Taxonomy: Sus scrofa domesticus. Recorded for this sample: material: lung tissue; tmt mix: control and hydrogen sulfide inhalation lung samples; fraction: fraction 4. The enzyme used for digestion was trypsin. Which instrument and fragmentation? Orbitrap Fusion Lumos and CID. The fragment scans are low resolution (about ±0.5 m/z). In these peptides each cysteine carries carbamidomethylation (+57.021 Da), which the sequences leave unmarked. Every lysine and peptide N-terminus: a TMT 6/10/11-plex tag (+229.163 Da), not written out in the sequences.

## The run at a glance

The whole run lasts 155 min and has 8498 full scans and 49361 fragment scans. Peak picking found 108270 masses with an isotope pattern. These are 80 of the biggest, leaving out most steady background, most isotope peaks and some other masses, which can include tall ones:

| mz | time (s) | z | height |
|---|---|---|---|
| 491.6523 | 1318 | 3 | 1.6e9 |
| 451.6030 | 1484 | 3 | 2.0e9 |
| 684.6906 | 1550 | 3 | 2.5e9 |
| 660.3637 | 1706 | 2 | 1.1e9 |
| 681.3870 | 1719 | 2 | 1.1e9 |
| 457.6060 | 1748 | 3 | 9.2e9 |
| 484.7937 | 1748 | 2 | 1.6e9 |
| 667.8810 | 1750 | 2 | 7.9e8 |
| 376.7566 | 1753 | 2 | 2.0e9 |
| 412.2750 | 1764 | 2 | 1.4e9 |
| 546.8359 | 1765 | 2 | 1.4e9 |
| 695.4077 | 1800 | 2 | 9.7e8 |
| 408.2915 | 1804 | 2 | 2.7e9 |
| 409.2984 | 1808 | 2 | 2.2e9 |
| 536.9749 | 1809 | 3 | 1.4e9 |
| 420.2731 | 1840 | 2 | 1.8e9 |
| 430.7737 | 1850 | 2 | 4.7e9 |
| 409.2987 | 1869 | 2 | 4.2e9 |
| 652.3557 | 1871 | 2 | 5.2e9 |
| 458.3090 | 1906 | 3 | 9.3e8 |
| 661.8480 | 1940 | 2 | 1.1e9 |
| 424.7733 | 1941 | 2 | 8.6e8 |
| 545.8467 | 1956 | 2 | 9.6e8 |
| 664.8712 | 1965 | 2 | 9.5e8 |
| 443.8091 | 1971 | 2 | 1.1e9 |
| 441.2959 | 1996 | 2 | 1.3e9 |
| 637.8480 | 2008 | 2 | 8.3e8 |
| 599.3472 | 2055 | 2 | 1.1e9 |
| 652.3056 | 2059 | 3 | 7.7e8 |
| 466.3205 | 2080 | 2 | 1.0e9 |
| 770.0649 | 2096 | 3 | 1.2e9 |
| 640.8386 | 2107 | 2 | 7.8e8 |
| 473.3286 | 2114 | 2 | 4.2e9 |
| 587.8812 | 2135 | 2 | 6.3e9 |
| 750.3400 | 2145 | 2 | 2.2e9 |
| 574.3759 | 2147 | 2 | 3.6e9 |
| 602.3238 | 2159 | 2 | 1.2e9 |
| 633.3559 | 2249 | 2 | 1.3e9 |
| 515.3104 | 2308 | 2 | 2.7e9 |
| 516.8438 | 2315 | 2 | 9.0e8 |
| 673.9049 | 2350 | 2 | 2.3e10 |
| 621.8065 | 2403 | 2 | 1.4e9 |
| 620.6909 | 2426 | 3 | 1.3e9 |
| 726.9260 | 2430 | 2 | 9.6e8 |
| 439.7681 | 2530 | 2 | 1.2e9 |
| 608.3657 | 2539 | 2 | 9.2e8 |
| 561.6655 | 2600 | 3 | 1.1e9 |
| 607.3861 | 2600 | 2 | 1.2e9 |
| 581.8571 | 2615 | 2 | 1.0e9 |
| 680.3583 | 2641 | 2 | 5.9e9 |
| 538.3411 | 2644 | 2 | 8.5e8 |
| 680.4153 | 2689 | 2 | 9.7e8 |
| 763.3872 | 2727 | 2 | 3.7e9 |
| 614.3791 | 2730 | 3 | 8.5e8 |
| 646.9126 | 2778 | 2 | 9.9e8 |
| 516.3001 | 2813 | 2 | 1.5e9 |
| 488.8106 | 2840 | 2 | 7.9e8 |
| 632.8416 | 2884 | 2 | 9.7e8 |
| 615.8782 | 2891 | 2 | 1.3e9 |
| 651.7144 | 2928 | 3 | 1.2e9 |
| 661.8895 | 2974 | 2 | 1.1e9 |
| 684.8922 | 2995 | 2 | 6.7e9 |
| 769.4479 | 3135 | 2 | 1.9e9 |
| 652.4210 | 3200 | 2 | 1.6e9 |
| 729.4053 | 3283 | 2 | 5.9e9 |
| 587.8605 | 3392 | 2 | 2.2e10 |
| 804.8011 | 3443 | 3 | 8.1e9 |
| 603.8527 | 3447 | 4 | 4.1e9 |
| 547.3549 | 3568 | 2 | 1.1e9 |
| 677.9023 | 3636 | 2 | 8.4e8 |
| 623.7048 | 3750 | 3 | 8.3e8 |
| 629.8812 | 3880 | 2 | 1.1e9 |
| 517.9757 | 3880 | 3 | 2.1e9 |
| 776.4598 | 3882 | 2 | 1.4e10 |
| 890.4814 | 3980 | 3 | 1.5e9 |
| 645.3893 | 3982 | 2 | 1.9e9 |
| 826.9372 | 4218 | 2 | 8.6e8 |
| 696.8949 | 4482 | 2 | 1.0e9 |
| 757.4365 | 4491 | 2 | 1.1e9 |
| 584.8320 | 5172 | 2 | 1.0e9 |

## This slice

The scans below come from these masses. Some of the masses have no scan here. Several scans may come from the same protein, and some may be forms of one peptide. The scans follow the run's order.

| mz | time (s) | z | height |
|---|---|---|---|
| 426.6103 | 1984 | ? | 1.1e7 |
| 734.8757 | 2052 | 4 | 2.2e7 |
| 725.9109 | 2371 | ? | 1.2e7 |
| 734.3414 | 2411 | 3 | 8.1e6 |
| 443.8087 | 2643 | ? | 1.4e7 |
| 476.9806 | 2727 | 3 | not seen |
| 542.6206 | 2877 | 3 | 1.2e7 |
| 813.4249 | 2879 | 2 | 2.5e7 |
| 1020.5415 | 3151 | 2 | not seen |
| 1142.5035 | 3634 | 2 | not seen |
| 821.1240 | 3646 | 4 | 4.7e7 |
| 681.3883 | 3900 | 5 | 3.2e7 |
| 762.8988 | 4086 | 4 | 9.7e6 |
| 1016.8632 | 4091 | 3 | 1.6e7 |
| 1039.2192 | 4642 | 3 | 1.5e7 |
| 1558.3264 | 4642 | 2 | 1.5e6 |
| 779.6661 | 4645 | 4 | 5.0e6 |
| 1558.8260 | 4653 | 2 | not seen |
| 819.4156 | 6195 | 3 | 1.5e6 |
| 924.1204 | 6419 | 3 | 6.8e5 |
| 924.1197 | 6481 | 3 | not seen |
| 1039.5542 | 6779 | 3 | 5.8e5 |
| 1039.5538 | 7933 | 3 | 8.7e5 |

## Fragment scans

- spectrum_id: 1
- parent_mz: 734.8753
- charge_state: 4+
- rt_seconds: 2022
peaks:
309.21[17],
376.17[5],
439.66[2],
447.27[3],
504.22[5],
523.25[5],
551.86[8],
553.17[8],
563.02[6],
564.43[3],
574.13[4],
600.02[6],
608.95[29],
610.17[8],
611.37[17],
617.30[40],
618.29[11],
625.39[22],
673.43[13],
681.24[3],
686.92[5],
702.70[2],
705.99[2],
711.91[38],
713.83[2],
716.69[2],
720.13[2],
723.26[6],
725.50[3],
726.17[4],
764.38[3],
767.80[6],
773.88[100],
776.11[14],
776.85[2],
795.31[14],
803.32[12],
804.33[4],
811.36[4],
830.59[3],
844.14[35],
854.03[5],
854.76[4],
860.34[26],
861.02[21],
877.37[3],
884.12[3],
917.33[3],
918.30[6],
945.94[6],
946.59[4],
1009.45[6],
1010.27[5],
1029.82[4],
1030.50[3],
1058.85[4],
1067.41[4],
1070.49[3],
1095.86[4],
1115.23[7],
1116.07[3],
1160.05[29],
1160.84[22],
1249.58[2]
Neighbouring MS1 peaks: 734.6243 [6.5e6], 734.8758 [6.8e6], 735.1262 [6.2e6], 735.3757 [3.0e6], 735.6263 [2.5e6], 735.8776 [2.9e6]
Matched peaks: no ion series assigned
Ranking: no confident match

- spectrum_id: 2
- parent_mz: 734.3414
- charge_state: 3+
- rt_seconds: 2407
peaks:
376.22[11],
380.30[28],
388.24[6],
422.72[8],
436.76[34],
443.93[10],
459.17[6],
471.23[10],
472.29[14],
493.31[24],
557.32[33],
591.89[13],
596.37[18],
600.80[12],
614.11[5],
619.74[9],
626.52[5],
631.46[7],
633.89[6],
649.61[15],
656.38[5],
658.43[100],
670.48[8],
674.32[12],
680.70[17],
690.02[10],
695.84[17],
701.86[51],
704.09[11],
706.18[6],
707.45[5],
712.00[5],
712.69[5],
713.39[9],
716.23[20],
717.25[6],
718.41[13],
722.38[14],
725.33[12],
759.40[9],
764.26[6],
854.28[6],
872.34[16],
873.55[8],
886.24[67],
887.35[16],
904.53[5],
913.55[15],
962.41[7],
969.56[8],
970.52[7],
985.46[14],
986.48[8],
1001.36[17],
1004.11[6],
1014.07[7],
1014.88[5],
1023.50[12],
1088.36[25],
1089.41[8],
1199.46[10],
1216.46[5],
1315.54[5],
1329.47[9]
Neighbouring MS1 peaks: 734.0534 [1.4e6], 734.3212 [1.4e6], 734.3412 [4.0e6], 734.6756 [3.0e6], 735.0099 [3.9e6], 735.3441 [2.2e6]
Matched peaks:
ion	m/z
y6	674.32
y8 +PD	886.24
y8++	443.93
y9 +D	1001.36
y10 +S	1088.36
y11 +Q	1216.46
y12 +I	1329.47
b2 +ND	459.17
b3 +H	596.37
b4 +Y	759.40
b4++	380.30
b5 +I	872.34
b5++	436.76
b6 +I	985.46
b6++	493.31
b7++ +Q	557.32
b8++ +S	600.80
b9 +D	1315.54
b9++	658.43
b11++ +PD	764.26
b16++	1023.50
b5-H2O	854.28
b8-H2O++	591.89
y8 iso1	887.35
b6 iso1	986.48
y10 iso1	1089.41
Ranking:
* NDHYIIQSDPDGTCSLH (confidence 99%)
Source protein: Palladin (A0A8D1TUV3)

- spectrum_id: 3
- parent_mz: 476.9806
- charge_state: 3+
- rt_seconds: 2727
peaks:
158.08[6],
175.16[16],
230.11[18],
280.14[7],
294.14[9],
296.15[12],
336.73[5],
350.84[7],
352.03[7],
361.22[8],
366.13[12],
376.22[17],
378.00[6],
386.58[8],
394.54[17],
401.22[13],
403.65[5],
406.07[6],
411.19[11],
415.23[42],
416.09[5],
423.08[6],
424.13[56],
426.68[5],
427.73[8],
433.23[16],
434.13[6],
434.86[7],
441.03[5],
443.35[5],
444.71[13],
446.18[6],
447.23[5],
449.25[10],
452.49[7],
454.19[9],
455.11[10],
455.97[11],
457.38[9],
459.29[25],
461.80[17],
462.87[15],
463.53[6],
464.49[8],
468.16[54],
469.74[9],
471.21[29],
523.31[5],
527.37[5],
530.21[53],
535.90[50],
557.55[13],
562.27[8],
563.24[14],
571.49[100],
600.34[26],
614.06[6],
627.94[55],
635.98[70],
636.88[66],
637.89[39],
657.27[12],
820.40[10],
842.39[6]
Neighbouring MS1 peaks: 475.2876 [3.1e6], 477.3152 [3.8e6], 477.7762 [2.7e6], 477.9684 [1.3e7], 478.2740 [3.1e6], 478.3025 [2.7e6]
Matched peaks:
ion	m/z
y1 +R	175.16
y5	600.34
y7 +LE	842.39
b1++ +K	294.14
b2++ +L	350.84
b3++ +E	415.23
b5++ +IQ	535.90
b6++ +A	571.49
b7++ +L	627.94
y1-NH3	158.08
prec-H2O+++	471.21
Ranking:
* KLEIQALR (confidence 95%)
Source protein: Myosin IF (MYO1F, A0A8D2BFF7)

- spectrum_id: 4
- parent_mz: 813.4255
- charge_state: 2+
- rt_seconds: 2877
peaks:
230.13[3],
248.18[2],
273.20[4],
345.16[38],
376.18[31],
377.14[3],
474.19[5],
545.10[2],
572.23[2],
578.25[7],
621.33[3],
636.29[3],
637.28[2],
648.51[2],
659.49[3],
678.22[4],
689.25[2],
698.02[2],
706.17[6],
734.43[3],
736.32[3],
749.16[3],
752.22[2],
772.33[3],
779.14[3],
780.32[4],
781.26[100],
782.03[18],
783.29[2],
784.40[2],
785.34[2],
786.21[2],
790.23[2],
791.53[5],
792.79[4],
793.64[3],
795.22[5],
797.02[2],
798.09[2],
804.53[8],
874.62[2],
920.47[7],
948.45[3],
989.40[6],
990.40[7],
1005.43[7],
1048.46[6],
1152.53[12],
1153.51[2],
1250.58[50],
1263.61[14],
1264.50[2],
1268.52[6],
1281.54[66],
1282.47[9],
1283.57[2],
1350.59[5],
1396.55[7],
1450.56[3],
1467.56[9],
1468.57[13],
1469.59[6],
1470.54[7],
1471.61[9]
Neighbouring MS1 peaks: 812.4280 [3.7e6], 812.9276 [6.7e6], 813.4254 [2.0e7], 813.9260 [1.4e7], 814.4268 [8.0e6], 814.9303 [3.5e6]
Matched peaks:
ion	m/z
y1 +K	376.18
y3 +SD	578.25
y6 +EIQ	948.45
y7 +G	1005.43
y8 +F	1152.53
y9 +E	1281.54
b1 +N[+0.9840]	345.16
b3 +EF	621.33
b4 +G	678.22
b6 +EI	920.47
b7 +Q	1048.46
b9 +SD	1250.58
y4-NH3	689.25
y9-H2O	1263.61
b5-NH3	790.23
prec-H2O++	804.53
y1 iso1	377.14
y8 iso1	1153.51
y9 iso1	1282.47
Ranking:
* N[+0.9840]EFGEIQSDK (confidence 98%)
Source protein: Protein-glutamine gamma-glutamyltransferase 2 (TGM2, A0A0B8RZZ6)

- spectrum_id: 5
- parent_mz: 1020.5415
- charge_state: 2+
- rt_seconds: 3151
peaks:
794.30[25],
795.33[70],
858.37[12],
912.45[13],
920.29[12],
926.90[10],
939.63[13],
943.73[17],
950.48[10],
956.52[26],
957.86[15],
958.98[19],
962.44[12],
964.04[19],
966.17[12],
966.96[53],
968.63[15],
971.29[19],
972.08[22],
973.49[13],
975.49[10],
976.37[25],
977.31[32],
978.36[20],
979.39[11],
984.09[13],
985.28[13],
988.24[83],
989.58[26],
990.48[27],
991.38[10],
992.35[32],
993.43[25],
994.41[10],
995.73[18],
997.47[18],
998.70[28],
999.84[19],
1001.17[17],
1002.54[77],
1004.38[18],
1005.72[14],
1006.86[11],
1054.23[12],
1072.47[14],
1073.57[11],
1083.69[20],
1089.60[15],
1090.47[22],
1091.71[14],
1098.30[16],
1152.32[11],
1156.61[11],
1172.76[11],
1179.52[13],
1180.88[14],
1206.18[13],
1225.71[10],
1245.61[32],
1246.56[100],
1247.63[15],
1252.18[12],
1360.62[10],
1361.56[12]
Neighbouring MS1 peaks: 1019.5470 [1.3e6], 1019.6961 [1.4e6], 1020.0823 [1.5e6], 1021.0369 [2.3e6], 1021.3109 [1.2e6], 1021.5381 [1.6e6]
Matched peaks:
ion	m/z
y6	920.29
y7 +G	977.31
y8 +L	1090.47
y10 +GV	1246.56
y11 +N	1360.62
b5	794.30
b7 +GV	950.48
y7 iso1	978.36
y10 iso1	1247.63
Ranking:
* TVSYNGVLGPECGTK (confidence 90%)
Source protein: Protein-glutamine gamma-glutamyltransferase 2 (TGM2, A0A0B8RZZ6)

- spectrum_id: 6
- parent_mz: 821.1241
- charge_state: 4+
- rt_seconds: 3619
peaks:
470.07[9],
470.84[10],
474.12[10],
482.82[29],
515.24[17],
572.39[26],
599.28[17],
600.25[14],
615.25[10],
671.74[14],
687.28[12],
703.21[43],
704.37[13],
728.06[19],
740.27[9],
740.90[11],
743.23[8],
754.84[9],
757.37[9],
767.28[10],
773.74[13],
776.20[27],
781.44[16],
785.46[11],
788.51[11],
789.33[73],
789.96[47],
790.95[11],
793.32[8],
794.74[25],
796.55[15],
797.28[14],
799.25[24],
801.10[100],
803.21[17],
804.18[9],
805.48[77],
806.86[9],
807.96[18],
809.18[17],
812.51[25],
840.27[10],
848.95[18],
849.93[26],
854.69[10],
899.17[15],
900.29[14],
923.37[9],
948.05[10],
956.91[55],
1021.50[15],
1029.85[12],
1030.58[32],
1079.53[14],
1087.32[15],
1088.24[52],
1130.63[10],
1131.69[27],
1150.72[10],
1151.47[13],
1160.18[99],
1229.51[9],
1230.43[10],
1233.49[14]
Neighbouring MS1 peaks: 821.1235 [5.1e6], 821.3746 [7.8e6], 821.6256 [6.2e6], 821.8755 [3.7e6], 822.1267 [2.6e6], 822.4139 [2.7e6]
Matched peaks:
ion	m/z
y4	470.07
y5 +E	599.28
y6 +E	728.06
y7 +A	799.25
y11	1229.51
y16++	899.17
y17++ +D	956.91
y18++ +F	1029.85
y19++ +D	1087.32
b3 +VGE	515.24
b4 +G	572.39
b5 +M	703.21
b5 iso1	704.37
Ranking:
* VGEGMNM[+15.9949]GSDFDVFAHITNNTAEEHTGR (confidence 75%)
* VGEGM[+15.9949]NMGSDFDVFAHITNNTAEEHTGR (confidence 20%)
The doubt is over which residue is modified.
Source protein: Protein-glutamine gamma-glutamyltransferase 2 (TGM2, A0A0B8RZZ6)

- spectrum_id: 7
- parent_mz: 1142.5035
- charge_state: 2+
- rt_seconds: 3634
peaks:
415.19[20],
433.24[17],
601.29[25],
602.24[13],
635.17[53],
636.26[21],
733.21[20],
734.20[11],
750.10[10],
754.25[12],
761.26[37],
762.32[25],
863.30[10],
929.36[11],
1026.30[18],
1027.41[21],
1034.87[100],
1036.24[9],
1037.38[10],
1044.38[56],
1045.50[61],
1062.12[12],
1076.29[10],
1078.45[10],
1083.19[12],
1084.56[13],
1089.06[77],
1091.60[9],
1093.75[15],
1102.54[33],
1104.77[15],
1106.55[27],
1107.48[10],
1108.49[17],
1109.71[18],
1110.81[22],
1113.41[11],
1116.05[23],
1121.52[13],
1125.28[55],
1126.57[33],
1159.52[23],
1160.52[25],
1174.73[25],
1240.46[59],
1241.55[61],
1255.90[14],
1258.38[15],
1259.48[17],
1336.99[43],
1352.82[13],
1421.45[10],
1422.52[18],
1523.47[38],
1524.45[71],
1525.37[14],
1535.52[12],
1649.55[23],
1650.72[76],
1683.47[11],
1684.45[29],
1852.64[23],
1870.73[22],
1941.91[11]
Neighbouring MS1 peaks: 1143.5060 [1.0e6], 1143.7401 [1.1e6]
Matched peaks:
ion	m/z
y3 +EER	433.24
y5 +SD	635.17
y6 +D	750.10
y7 +L	863.30
y9 +VY	1125.28
y10 +D	1240.46
y13 +PAD	1523.47
y14 +C	1683.47
b2 +NA	415.19
b3 +W	601.29
b4 +C	761.26
b6 +PA	929.36
b7 +D	1044.38
b8 +D	1159.52
b9 +V	1258.38
b10 +Y	1421.45
b12 +LD	1649.55
y15-NH3	1852.64
b7-NH3	1027.41
y6-NH3 or a4	733.21
y8 or b7-H2O	1026.30
b3 iso1	602.24
y5 iso1	636.26
Ranking:
* NAWCPADDVYLDSDEER (confidence 99%)
Source protein: Protein-glutamine gamma-glutamyltransferase 2 (TGM2, A0A0B8RZZ6)

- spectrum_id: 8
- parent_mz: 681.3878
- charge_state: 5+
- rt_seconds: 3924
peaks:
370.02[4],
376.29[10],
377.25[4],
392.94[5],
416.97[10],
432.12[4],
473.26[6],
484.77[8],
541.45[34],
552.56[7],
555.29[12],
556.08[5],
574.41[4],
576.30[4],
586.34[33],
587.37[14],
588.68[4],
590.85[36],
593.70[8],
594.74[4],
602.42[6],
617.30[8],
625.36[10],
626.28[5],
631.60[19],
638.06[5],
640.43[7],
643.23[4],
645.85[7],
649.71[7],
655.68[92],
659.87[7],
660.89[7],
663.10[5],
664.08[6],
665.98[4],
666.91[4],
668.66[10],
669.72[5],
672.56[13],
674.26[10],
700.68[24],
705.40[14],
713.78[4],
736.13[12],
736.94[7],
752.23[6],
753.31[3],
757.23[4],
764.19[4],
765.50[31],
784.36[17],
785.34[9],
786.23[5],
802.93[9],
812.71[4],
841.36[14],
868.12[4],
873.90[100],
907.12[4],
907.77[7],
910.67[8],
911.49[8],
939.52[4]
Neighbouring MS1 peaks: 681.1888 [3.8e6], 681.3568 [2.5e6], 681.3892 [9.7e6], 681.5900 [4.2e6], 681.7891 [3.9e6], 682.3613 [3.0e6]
Matched peaks:
ion	m/z
y1 +K	376.29
y13+++	631.60
y14+++ +Q	674.26
y15+++ +W	736.13
y16+++ +S	765.50
y17+++ +L	802.93
y18+++ +D	841.36
y19+++ +P	873.90
b3 +VSG	473.26
b4 +L	586.34
b6 +PT	784.36
y9++ or y13-H2O+++	625.36
b4 iso1	587.37
b6 iso1	785.34
Ranking:
* VSGLPTPDLSWQLDGKPIRPDSAHK via the M+1 peak (confidence 98%)
Source protein: Palladin (A0A8D1TUV3)

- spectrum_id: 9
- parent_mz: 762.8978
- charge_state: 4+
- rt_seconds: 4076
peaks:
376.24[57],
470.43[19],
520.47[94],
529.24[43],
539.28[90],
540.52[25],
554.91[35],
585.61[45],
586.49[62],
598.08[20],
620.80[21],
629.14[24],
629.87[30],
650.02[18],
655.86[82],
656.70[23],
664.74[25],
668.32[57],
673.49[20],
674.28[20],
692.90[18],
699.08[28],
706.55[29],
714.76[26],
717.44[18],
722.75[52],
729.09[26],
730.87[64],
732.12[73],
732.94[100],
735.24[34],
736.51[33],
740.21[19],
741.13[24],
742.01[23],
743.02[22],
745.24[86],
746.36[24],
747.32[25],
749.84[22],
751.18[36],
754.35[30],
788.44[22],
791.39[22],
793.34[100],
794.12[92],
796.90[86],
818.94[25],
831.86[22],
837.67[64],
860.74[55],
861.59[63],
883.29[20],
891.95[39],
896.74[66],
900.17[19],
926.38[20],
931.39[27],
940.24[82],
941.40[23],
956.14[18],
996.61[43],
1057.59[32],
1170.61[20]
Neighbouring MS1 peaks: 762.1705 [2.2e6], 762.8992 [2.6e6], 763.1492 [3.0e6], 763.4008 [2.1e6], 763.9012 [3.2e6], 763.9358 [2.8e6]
Matched peaks:
ion	m/z
y1 +K	376.24
y2 +Y	539.28
y3 +E	668.32
y5 +SQ	883.29
y8++ +GPA	554.91
y12++	796.90
y13++ +Q	860.74
y14++ +A	896.74
y15++ +S	940.24
y16++ +L	996.61
b9	1057.59
b10 +L	1170.61
b12++ +SA	664.74
b13++ +Q	729.09
b14++ +E	793.34
Ranking:
* LLGADSATVLSAQEPEEGPASQEYK (confidence 99%)
Source protein: Palladin (A0A8D1TUV3)

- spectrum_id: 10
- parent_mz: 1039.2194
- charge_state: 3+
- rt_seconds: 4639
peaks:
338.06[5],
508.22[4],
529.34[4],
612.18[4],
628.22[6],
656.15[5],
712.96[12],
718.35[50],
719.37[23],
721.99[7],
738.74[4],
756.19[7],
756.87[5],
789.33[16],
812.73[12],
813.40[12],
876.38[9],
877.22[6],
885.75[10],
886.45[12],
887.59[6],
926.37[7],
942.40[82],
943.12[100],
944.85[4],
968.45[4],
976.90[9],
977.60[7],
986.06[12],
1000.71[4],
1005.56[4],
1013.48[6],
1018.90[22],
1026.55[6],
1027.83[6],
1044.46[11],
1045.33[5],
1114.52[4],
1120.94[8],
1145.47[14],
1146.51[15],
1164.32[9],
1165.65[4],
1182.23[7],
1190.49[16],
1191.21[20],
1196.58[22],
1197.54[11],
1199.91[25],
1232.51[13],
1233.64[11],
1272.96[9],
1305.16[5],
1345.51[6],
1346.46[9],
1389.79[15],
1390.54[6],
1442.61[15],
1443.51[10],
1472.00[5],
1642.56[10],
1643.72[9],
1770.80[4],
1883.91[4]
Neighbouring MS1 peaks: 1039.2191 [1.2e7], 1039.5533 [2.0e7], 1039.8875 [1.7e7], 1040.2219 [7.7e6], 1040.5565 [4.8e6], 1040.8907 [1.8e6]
Matched peaks:
ion	m/z
y2 +YR	338.06
y4 +GL	508.22
y6 +PI	718.35
y7 +A	789.33
y8 +S	876.38
y10 +PA	1044.46
y11 +T	1145.47
y12 +S	1232.51
y13 +L	1345.51
b3 +AEV	529.34
b4 +V	628.22
b11	1442.61
b14 +SLQ	1770.80
b14++	886.45
b15 +L	1883.91
b15++	942.40
b16++ +S	986.06
b19++ +TPA	1120.94
b20++ +S	1164.32
b21++ +A	1199.91
b25++	1389.79
y10-H2O	1026.55
b13-H2O++	812.73
b16-H2O++	976.90
b21-H2O++	1190.49
y6 iso1	719.37
y8 iso1	877.22
y10 iso1	1045.33
y12 iso1	1233.64
b11 iso1	1443.51
Ranking:
* AEVVDQQDNTLSLQLSTPASAPIGLYR (confidence 99%)
Source protein: Protein-glutamine gamma-glutamyltransferase 2 (TGM2, A0A0B8RZZ6)

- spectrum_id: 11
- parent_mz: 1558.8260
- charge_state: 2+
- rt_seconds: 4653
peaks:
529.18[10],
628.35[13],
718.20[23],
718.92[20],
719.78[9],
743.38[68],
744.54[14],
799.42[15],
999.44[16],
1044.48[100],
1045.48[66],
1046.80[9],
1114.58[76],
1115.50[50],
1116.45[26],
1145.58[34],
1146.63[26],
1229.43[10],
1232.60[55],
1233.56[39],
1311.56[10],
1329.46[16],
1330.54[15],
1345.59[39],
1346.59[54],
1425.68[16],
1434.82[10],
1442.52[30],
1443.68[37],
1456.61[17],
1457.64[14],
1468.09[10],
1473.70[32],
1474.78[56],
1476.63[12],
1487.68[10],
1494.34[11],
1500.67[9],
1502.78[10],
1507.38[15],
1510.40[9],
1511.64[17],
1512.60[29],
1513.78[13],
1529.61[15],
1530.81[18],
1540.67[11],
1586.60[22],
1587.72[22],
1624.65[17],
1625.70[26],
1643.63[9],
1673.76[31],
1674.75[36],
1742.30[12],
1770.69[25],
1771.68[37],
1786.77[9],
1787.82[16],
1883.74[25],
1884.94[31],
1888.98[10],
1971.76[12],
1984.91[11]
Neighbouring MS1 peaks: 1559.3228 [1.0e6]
Matched peaks:
ion	m/z
y6	718.20
y10	1044.48
y11 +T	1145.58
y12 +S	1232.60
y13 +L	1345.59
y14 +Q	1473.70
y15 +L	1586.60
y16 +S	1673.76
y17 +L	1786.77
b3 +AEV	529.18
b4 +V	628.35
b5 +D	743.38
b7 +QQ	999.44
b8 +D	1114.58
b10 +NT	1329.46
b11 +L	1442.52
b12 +S	1529.61
b14 +LQ	1770.69
b15 +L	1883.74
y14-NH3	1456.61
y19-NH3	1984.91
b10-H2O	1311.56
b11-NH3	1425.68
b12-H2O	1511.64
b12-NH3	1512.60
b13-H2O	1624.65
b13-NH3	1625.70
b5 iso1	744.54
y10 iso1	1045.48
b8 iso1	1115.50
y11 iso1	1146.63
y12 iso1	1233.56
b10 iso1	1330.54
y14-NH3 iso1	1457.64
b12-NH3 iso1	1513.78
y15 iso1	1587.72
y16 iso1	1674.75
b15 iso1	1884.94
Ranking:
* AEVVDQQDNTLSLQLSTPASAPIGLYR via the M+1 peak (confidence 70%)
* AEVVDQQDN[+0.9840]TLSLQLSTPASAPIGLYR (confidence 15%)
* AEVVDQQDNTLSLQ[+0.9840]LSTPASAPIGLYR (confidence 10%)
The extra dalton could be deamidation or an isotope peak.
Source protein: Protein-glutamine gamma-glutamyltransferase 2 (TGM2, A0A0B8RZZ6)

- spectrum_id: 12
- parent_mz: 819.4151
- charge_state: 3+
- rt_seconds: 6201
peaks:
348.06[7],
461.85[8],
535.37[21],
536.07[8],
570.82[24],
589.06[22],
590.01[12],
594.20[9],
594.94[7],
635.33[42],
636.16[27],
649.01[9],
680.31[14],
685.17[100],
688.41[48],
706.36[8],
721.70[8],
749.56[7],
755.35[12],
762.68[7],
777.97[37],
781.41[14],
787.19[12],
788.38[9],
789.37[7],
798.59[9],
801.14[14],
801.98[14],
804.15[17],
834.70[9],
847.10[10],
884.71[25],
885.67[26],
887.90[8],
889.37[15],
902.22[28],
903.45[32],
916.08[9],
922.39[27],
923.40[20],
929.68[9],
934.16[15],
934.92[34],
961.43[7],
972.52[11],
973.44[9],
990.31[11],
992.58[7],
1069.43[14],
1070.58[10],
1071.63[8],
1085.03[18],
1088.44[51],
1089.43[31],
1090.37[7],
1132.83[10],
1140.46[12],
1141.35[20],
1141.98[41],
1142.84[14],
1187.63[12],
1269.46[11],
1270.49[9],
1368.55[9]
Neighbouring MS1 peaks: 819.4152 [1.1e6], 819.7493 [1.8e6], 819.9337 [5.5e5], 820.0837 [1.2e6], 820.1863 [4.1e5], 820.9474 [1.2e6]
Matched peaks:
ion	m/z
y4	589.06
y5 +V	688.41
y6 +V	787.19
y7 +D	902.22
y9 +N[+0.9840]A	1088.44
y10 +V	1187.63
y10++	594.20
b6	922.39
b7 +F	1069.43
b8 +A	1140.46
b9 +E	1269.46
b9++	635.33
b10 +V	1368.55
b10++	685.17
b12++ +N[+0.9840]A	777.97
b14++ +DV	884.71
b15++ +V	934.92
b17++ +DW	1085.03
b18++ +I	1141.98
b6 iso1	923.40
b7 iso1	1070.58
y9 iso1	1089.43
b9 iso1	1270.49
Ranking:
* YDAPFVFAEVN[+0.9840]ADVVDWIR (confidence 95%)
Source protein: Protein-glutamine gamma-glutamyltransferase 2 (TGM2, A0A0B8RZZ6)

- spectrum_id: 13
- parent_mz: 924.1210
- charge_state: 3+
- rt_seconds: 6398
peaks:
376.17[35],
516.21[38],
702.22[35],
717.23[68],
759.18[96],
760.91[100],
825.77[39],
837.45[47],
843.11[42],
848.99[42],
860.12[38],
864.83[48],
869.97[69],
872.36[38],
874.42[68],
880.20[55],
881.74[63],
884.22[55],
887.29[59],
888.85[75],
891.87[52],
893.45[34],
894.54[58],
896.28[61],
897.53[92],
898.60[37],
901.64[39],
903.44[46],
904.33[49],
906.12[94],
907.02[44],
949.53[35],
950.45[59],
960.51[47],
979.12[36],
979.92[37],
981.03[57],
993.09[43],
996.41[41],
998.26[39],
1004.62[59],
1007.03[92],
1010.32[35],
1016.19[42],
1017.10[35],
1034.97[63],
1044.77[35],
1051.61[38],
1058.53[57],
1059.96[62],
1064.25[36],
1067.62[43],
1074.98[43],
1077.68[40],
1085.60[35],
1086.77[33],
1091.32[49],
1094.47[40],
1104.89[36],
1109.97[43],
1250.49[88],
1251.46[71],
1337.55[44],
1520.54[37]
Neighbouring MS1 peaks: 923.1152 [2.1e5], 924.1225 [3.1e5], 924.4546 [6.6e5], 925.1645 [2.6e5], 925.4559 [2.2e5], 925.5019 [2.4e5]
Matched peaks:
ion	m/z
y4	516.21
y6 +SV	702.22
y8 +IG	872.36
y9 +W	1058.53
y12++ +PMF	717.23
y13 +S	1520.54
y13++	760.91
y16++ +DGV	896.28
b7	1094.47
b9 +GV	1250.49
b10 +S	1337.55
b16++	1034.97
b4 or y7	759.18
b9 iso1	1251.46
Ranking:
* WDNNYGDGVSPMFWIGSVDILR (confidence 90%)
Source protein: Protein-glutamine gamma-glutamyltransferase 2 (TGM2, A0A0B8RZZ6)

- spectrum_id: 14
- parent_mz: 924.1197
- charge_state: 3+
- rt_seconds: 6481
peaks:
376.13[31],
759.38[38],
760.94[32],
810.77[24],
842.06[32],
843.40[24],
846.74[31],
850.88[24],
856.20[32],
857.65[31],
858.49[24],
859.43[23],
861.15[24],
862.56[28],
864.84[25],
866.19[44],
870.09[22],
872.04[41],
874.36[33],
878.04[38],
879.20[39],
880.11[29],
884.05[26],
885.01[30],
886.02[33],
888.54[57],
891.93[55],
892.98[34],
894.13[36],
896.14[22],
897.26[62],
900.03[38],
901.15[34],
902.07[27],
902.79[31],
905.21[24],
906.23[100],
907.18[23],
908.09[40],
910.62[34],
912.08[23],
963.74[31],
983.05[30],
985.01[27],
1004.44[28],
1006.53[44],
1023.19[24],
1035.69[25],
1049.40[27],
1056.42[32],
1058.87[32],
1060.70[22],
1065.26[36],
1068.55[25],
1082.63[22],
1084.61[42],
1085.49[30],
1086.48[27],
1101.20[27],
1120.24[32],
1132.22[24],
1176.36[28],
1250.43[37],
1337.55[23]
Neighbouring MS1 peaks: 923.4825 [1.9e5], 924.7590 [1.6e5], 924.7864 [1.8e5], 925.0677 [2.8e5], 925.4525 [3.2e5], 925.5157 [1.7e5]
The same precursor as scan 13. The peaks in common include scan 13's b9, b10 and y13++.
Matched peaks:
ion	m/z
y13++	760.94
y14++ +V	810.77
b9	1250.43
b10 +S	1337.55
y7 or b4	759.38
y18++ or b15++	1006.53
Ranking:
* WDNNYGDGVSPMFWIGSVDILR (confidence 90%)
Source protein: Protein-glutamine gamma-glutamyltransferase 2 (TGM2, A0A0B8RZZ6)

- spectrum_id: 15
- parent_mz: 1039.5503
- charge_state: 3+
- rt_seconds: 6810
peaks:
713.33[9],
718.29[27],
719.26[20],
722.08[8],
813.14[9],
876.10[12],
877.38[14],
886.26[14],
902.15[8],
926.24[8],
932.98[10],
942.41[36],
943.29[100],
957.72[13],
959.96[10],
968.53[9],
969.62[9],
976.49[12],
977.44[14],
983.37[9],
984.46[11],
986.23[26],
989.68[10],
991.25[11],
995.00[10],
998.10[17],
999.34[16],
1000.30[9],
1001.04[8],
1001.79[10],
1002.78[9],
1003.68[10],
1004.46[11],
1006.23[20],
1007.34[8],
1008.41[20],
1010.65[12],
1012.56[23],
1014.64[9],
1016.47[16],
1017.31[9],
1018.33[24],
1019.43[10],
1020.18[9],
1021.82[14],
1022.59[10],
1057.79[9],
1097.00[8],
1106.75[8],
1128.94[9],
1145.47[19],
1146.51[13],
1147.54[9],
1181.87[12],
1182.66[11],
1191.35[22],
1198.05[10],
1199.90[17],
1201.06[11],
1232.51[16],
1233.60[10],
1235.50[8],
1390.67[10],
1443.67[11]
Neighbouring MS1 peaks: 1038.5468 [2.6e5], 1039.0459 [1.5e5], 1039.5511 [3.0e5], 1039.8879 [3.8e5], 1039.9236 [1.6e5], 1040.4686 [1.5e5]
Matched peaks:
ion	m/z
y6	718.29
y11	1145.47
y12 +S	1232.51
b11	1443.67
b14++ +SLQ	886.26
b15++ +L	943.29
y11 iso1	1146.51
y12 iso1	1233.60
Ranking:
* AEVVDQQDN[+0.9840]TLSLQLSTPASAPIGLYR (confidence 25%)
* AEVVDQQ[+0.9840]DNTLSLQLSTPASAPIGLYR (confidence 5%)
* AEVVDQ[+0.9840]QDNTLSLQLSTPASAPIGLYR (confidence 5%)
The doubt is over which residue is modified.
Source protein: Protein-glutamine gamma-glutamyltransferase 2 (TGM2, A0A0B8RZZ6), if the peptide is right

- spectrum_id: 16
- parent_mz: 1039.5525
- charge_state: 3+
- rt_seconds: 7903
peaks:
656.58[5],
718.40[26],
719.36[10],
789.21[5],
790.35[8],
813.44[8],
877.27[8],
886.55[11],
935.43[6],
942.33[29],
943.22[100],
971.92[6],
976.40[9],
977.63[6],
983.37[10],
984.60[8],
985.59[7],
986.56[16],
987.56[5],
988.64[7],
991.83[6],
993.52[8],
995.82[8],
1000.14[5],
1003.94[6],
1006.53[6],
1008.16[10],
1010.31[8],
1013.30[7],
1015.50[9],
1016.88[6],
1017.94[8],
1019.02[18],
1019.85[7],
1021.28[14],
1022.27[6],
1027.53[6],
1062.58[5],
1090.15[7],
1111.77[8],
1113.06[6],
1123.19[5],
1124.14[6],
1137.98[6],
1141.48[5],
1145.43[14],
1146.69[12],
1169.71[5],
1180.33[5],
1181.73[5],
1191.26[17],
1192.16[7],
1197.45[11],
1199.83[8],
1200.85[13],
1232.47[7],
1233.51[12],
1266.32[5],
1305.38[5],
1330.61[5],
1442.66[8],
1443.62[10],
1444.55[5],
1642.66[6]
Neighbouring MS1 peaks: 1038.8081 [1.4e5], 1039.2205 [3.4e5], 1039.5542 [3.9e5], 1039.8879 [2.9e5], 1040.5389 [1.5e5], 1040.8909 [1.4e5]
Matched peaks:
ion	m/z
y6	718.40
y11	1145.43
y21++	1123.19
b11	1442.66
b15++	942.33
b21++	1199.83
b19-H2O++	1111.77
y6 iso1	719.36
Ranking:
* AEVVDQQDNTLSLQLSTPASAPIGLYR via the M+1 peak (confidence 45%)
* AEVVDQQDN[+0.9840]TLSLQLSTPASAPIGLYR (confidence 15%)
* AEVVDQ[+0.9840]QDNTLSLQLSTPASAPIGLYR (confidence 10%)
* AEVVDQQ[+0.9840]DNTLSLQLSTPASAPIGLYR (confidence 5%)
Source protein: Protein-glutamine gamma-glutamyltransferase 2 (TGM2, A0A0B8RZZ6), if the peptide is right

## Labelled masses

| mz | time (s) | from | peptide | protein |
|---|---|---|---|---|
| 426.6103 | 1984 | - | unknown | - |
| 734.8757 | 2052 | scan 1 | unknown | - |
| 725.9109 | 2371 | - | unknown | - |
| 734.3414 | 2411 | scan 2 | NDHYIIQSDPDGTCSLH | Palladin (A0A8D1TUV3) |
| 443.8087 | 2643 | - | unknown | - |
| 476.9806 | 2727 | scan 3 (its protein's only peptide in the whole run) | KLEIQALR | MYO1F (rests on one peptide) |
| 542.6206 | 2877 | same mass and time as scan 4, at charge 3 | N[+0.9840]EFGEIQSDK | TGM2 |
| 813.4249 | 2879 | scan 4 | N[+0.9840]EFGEIQSDK | TGM2 |
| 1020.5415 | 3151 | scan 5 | TVSYNGVLGPECGTK | TGM2 |
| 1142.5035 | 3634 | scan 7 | NAWCPADDVYLDSDEER | TGM2 |
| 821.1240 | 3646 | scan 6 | VGEGMNM[+15.9949]GSDFDVFAHITNNTAEEHTGR (site uncertain) | TGM2 |
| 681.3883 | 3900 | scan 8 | VSGLPTPDLSWQLDGKPIRPDSAHK via the M+1 peak | Palladin (A0A8D1TUV3) |
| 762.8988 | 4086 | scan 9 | LLGADSATVLSAQEPEEGPASQEYK | Palladin (A0A8D1TUV3) |
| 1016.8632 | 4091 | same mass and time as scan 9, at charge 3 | LLGADSATVLSAQEPEEGPASQEYK | Palladin (A0A8D1TUV3) |
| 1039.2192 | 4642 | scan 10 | AEVVDQQDNTLSLQLSTPASAPIGLYR | TGM2 |
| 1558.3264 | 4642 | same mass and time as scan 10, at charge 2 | AEVVDQQDNTLSLQLSTPASAPIGLYR | TGM2 |
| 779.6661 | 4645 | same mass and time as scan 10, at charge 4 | AEVVDQQDNTLSLQLSTPASAPIGLYR | TGM2 |
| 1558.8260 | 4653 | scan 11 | AEVVDQQDNTLSLQLSTPASAPIGLYR via the M+1 peak (uncertain) | TGM2 |
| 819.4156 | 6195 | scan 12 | YDAPFVFAEVN[+0.9840]ADVVDWIR | TGM2 |
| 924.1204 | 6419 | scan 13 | WDNNYGDGVSPMFWIGSVDILR | TGM2 |
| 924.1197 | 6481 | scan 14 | WDNNYGDGVSPMFWIGSVDILR | TGM2 |
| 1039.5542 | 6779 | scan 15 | AEVVDQQDN[+0.9840]TLSLQLSTPASAPIGLYR (only a guess) | TGM2, if the peptide is right |
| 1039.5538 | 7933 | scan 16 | AEVVDQQDNTLSLQLSTPASAPIGLYR via the M+1 peak (only a guess) | TGM2, if the peptide is right |

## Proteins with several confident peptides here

- Scans 2, 8 and 9: 3 peptides of Palladin (A0A8D1TUV3). These scans cover residues 889-913, 998-1014 and 1111-1135 of its 1336 residues.
- Scans 4, 5, 6, 7, 10, 11, 12, 13 and 14: 7 peptides of Protein-glutamine gamma-glutamyltransferase 2 (TGM2, A0A0B8RZZ6). These scans cover residues 90-116, 140-156, 241-262, 318-327, 388-406, 479-506 and 513-527 of its 687 residues. Scans 15 and 16 may belong here too.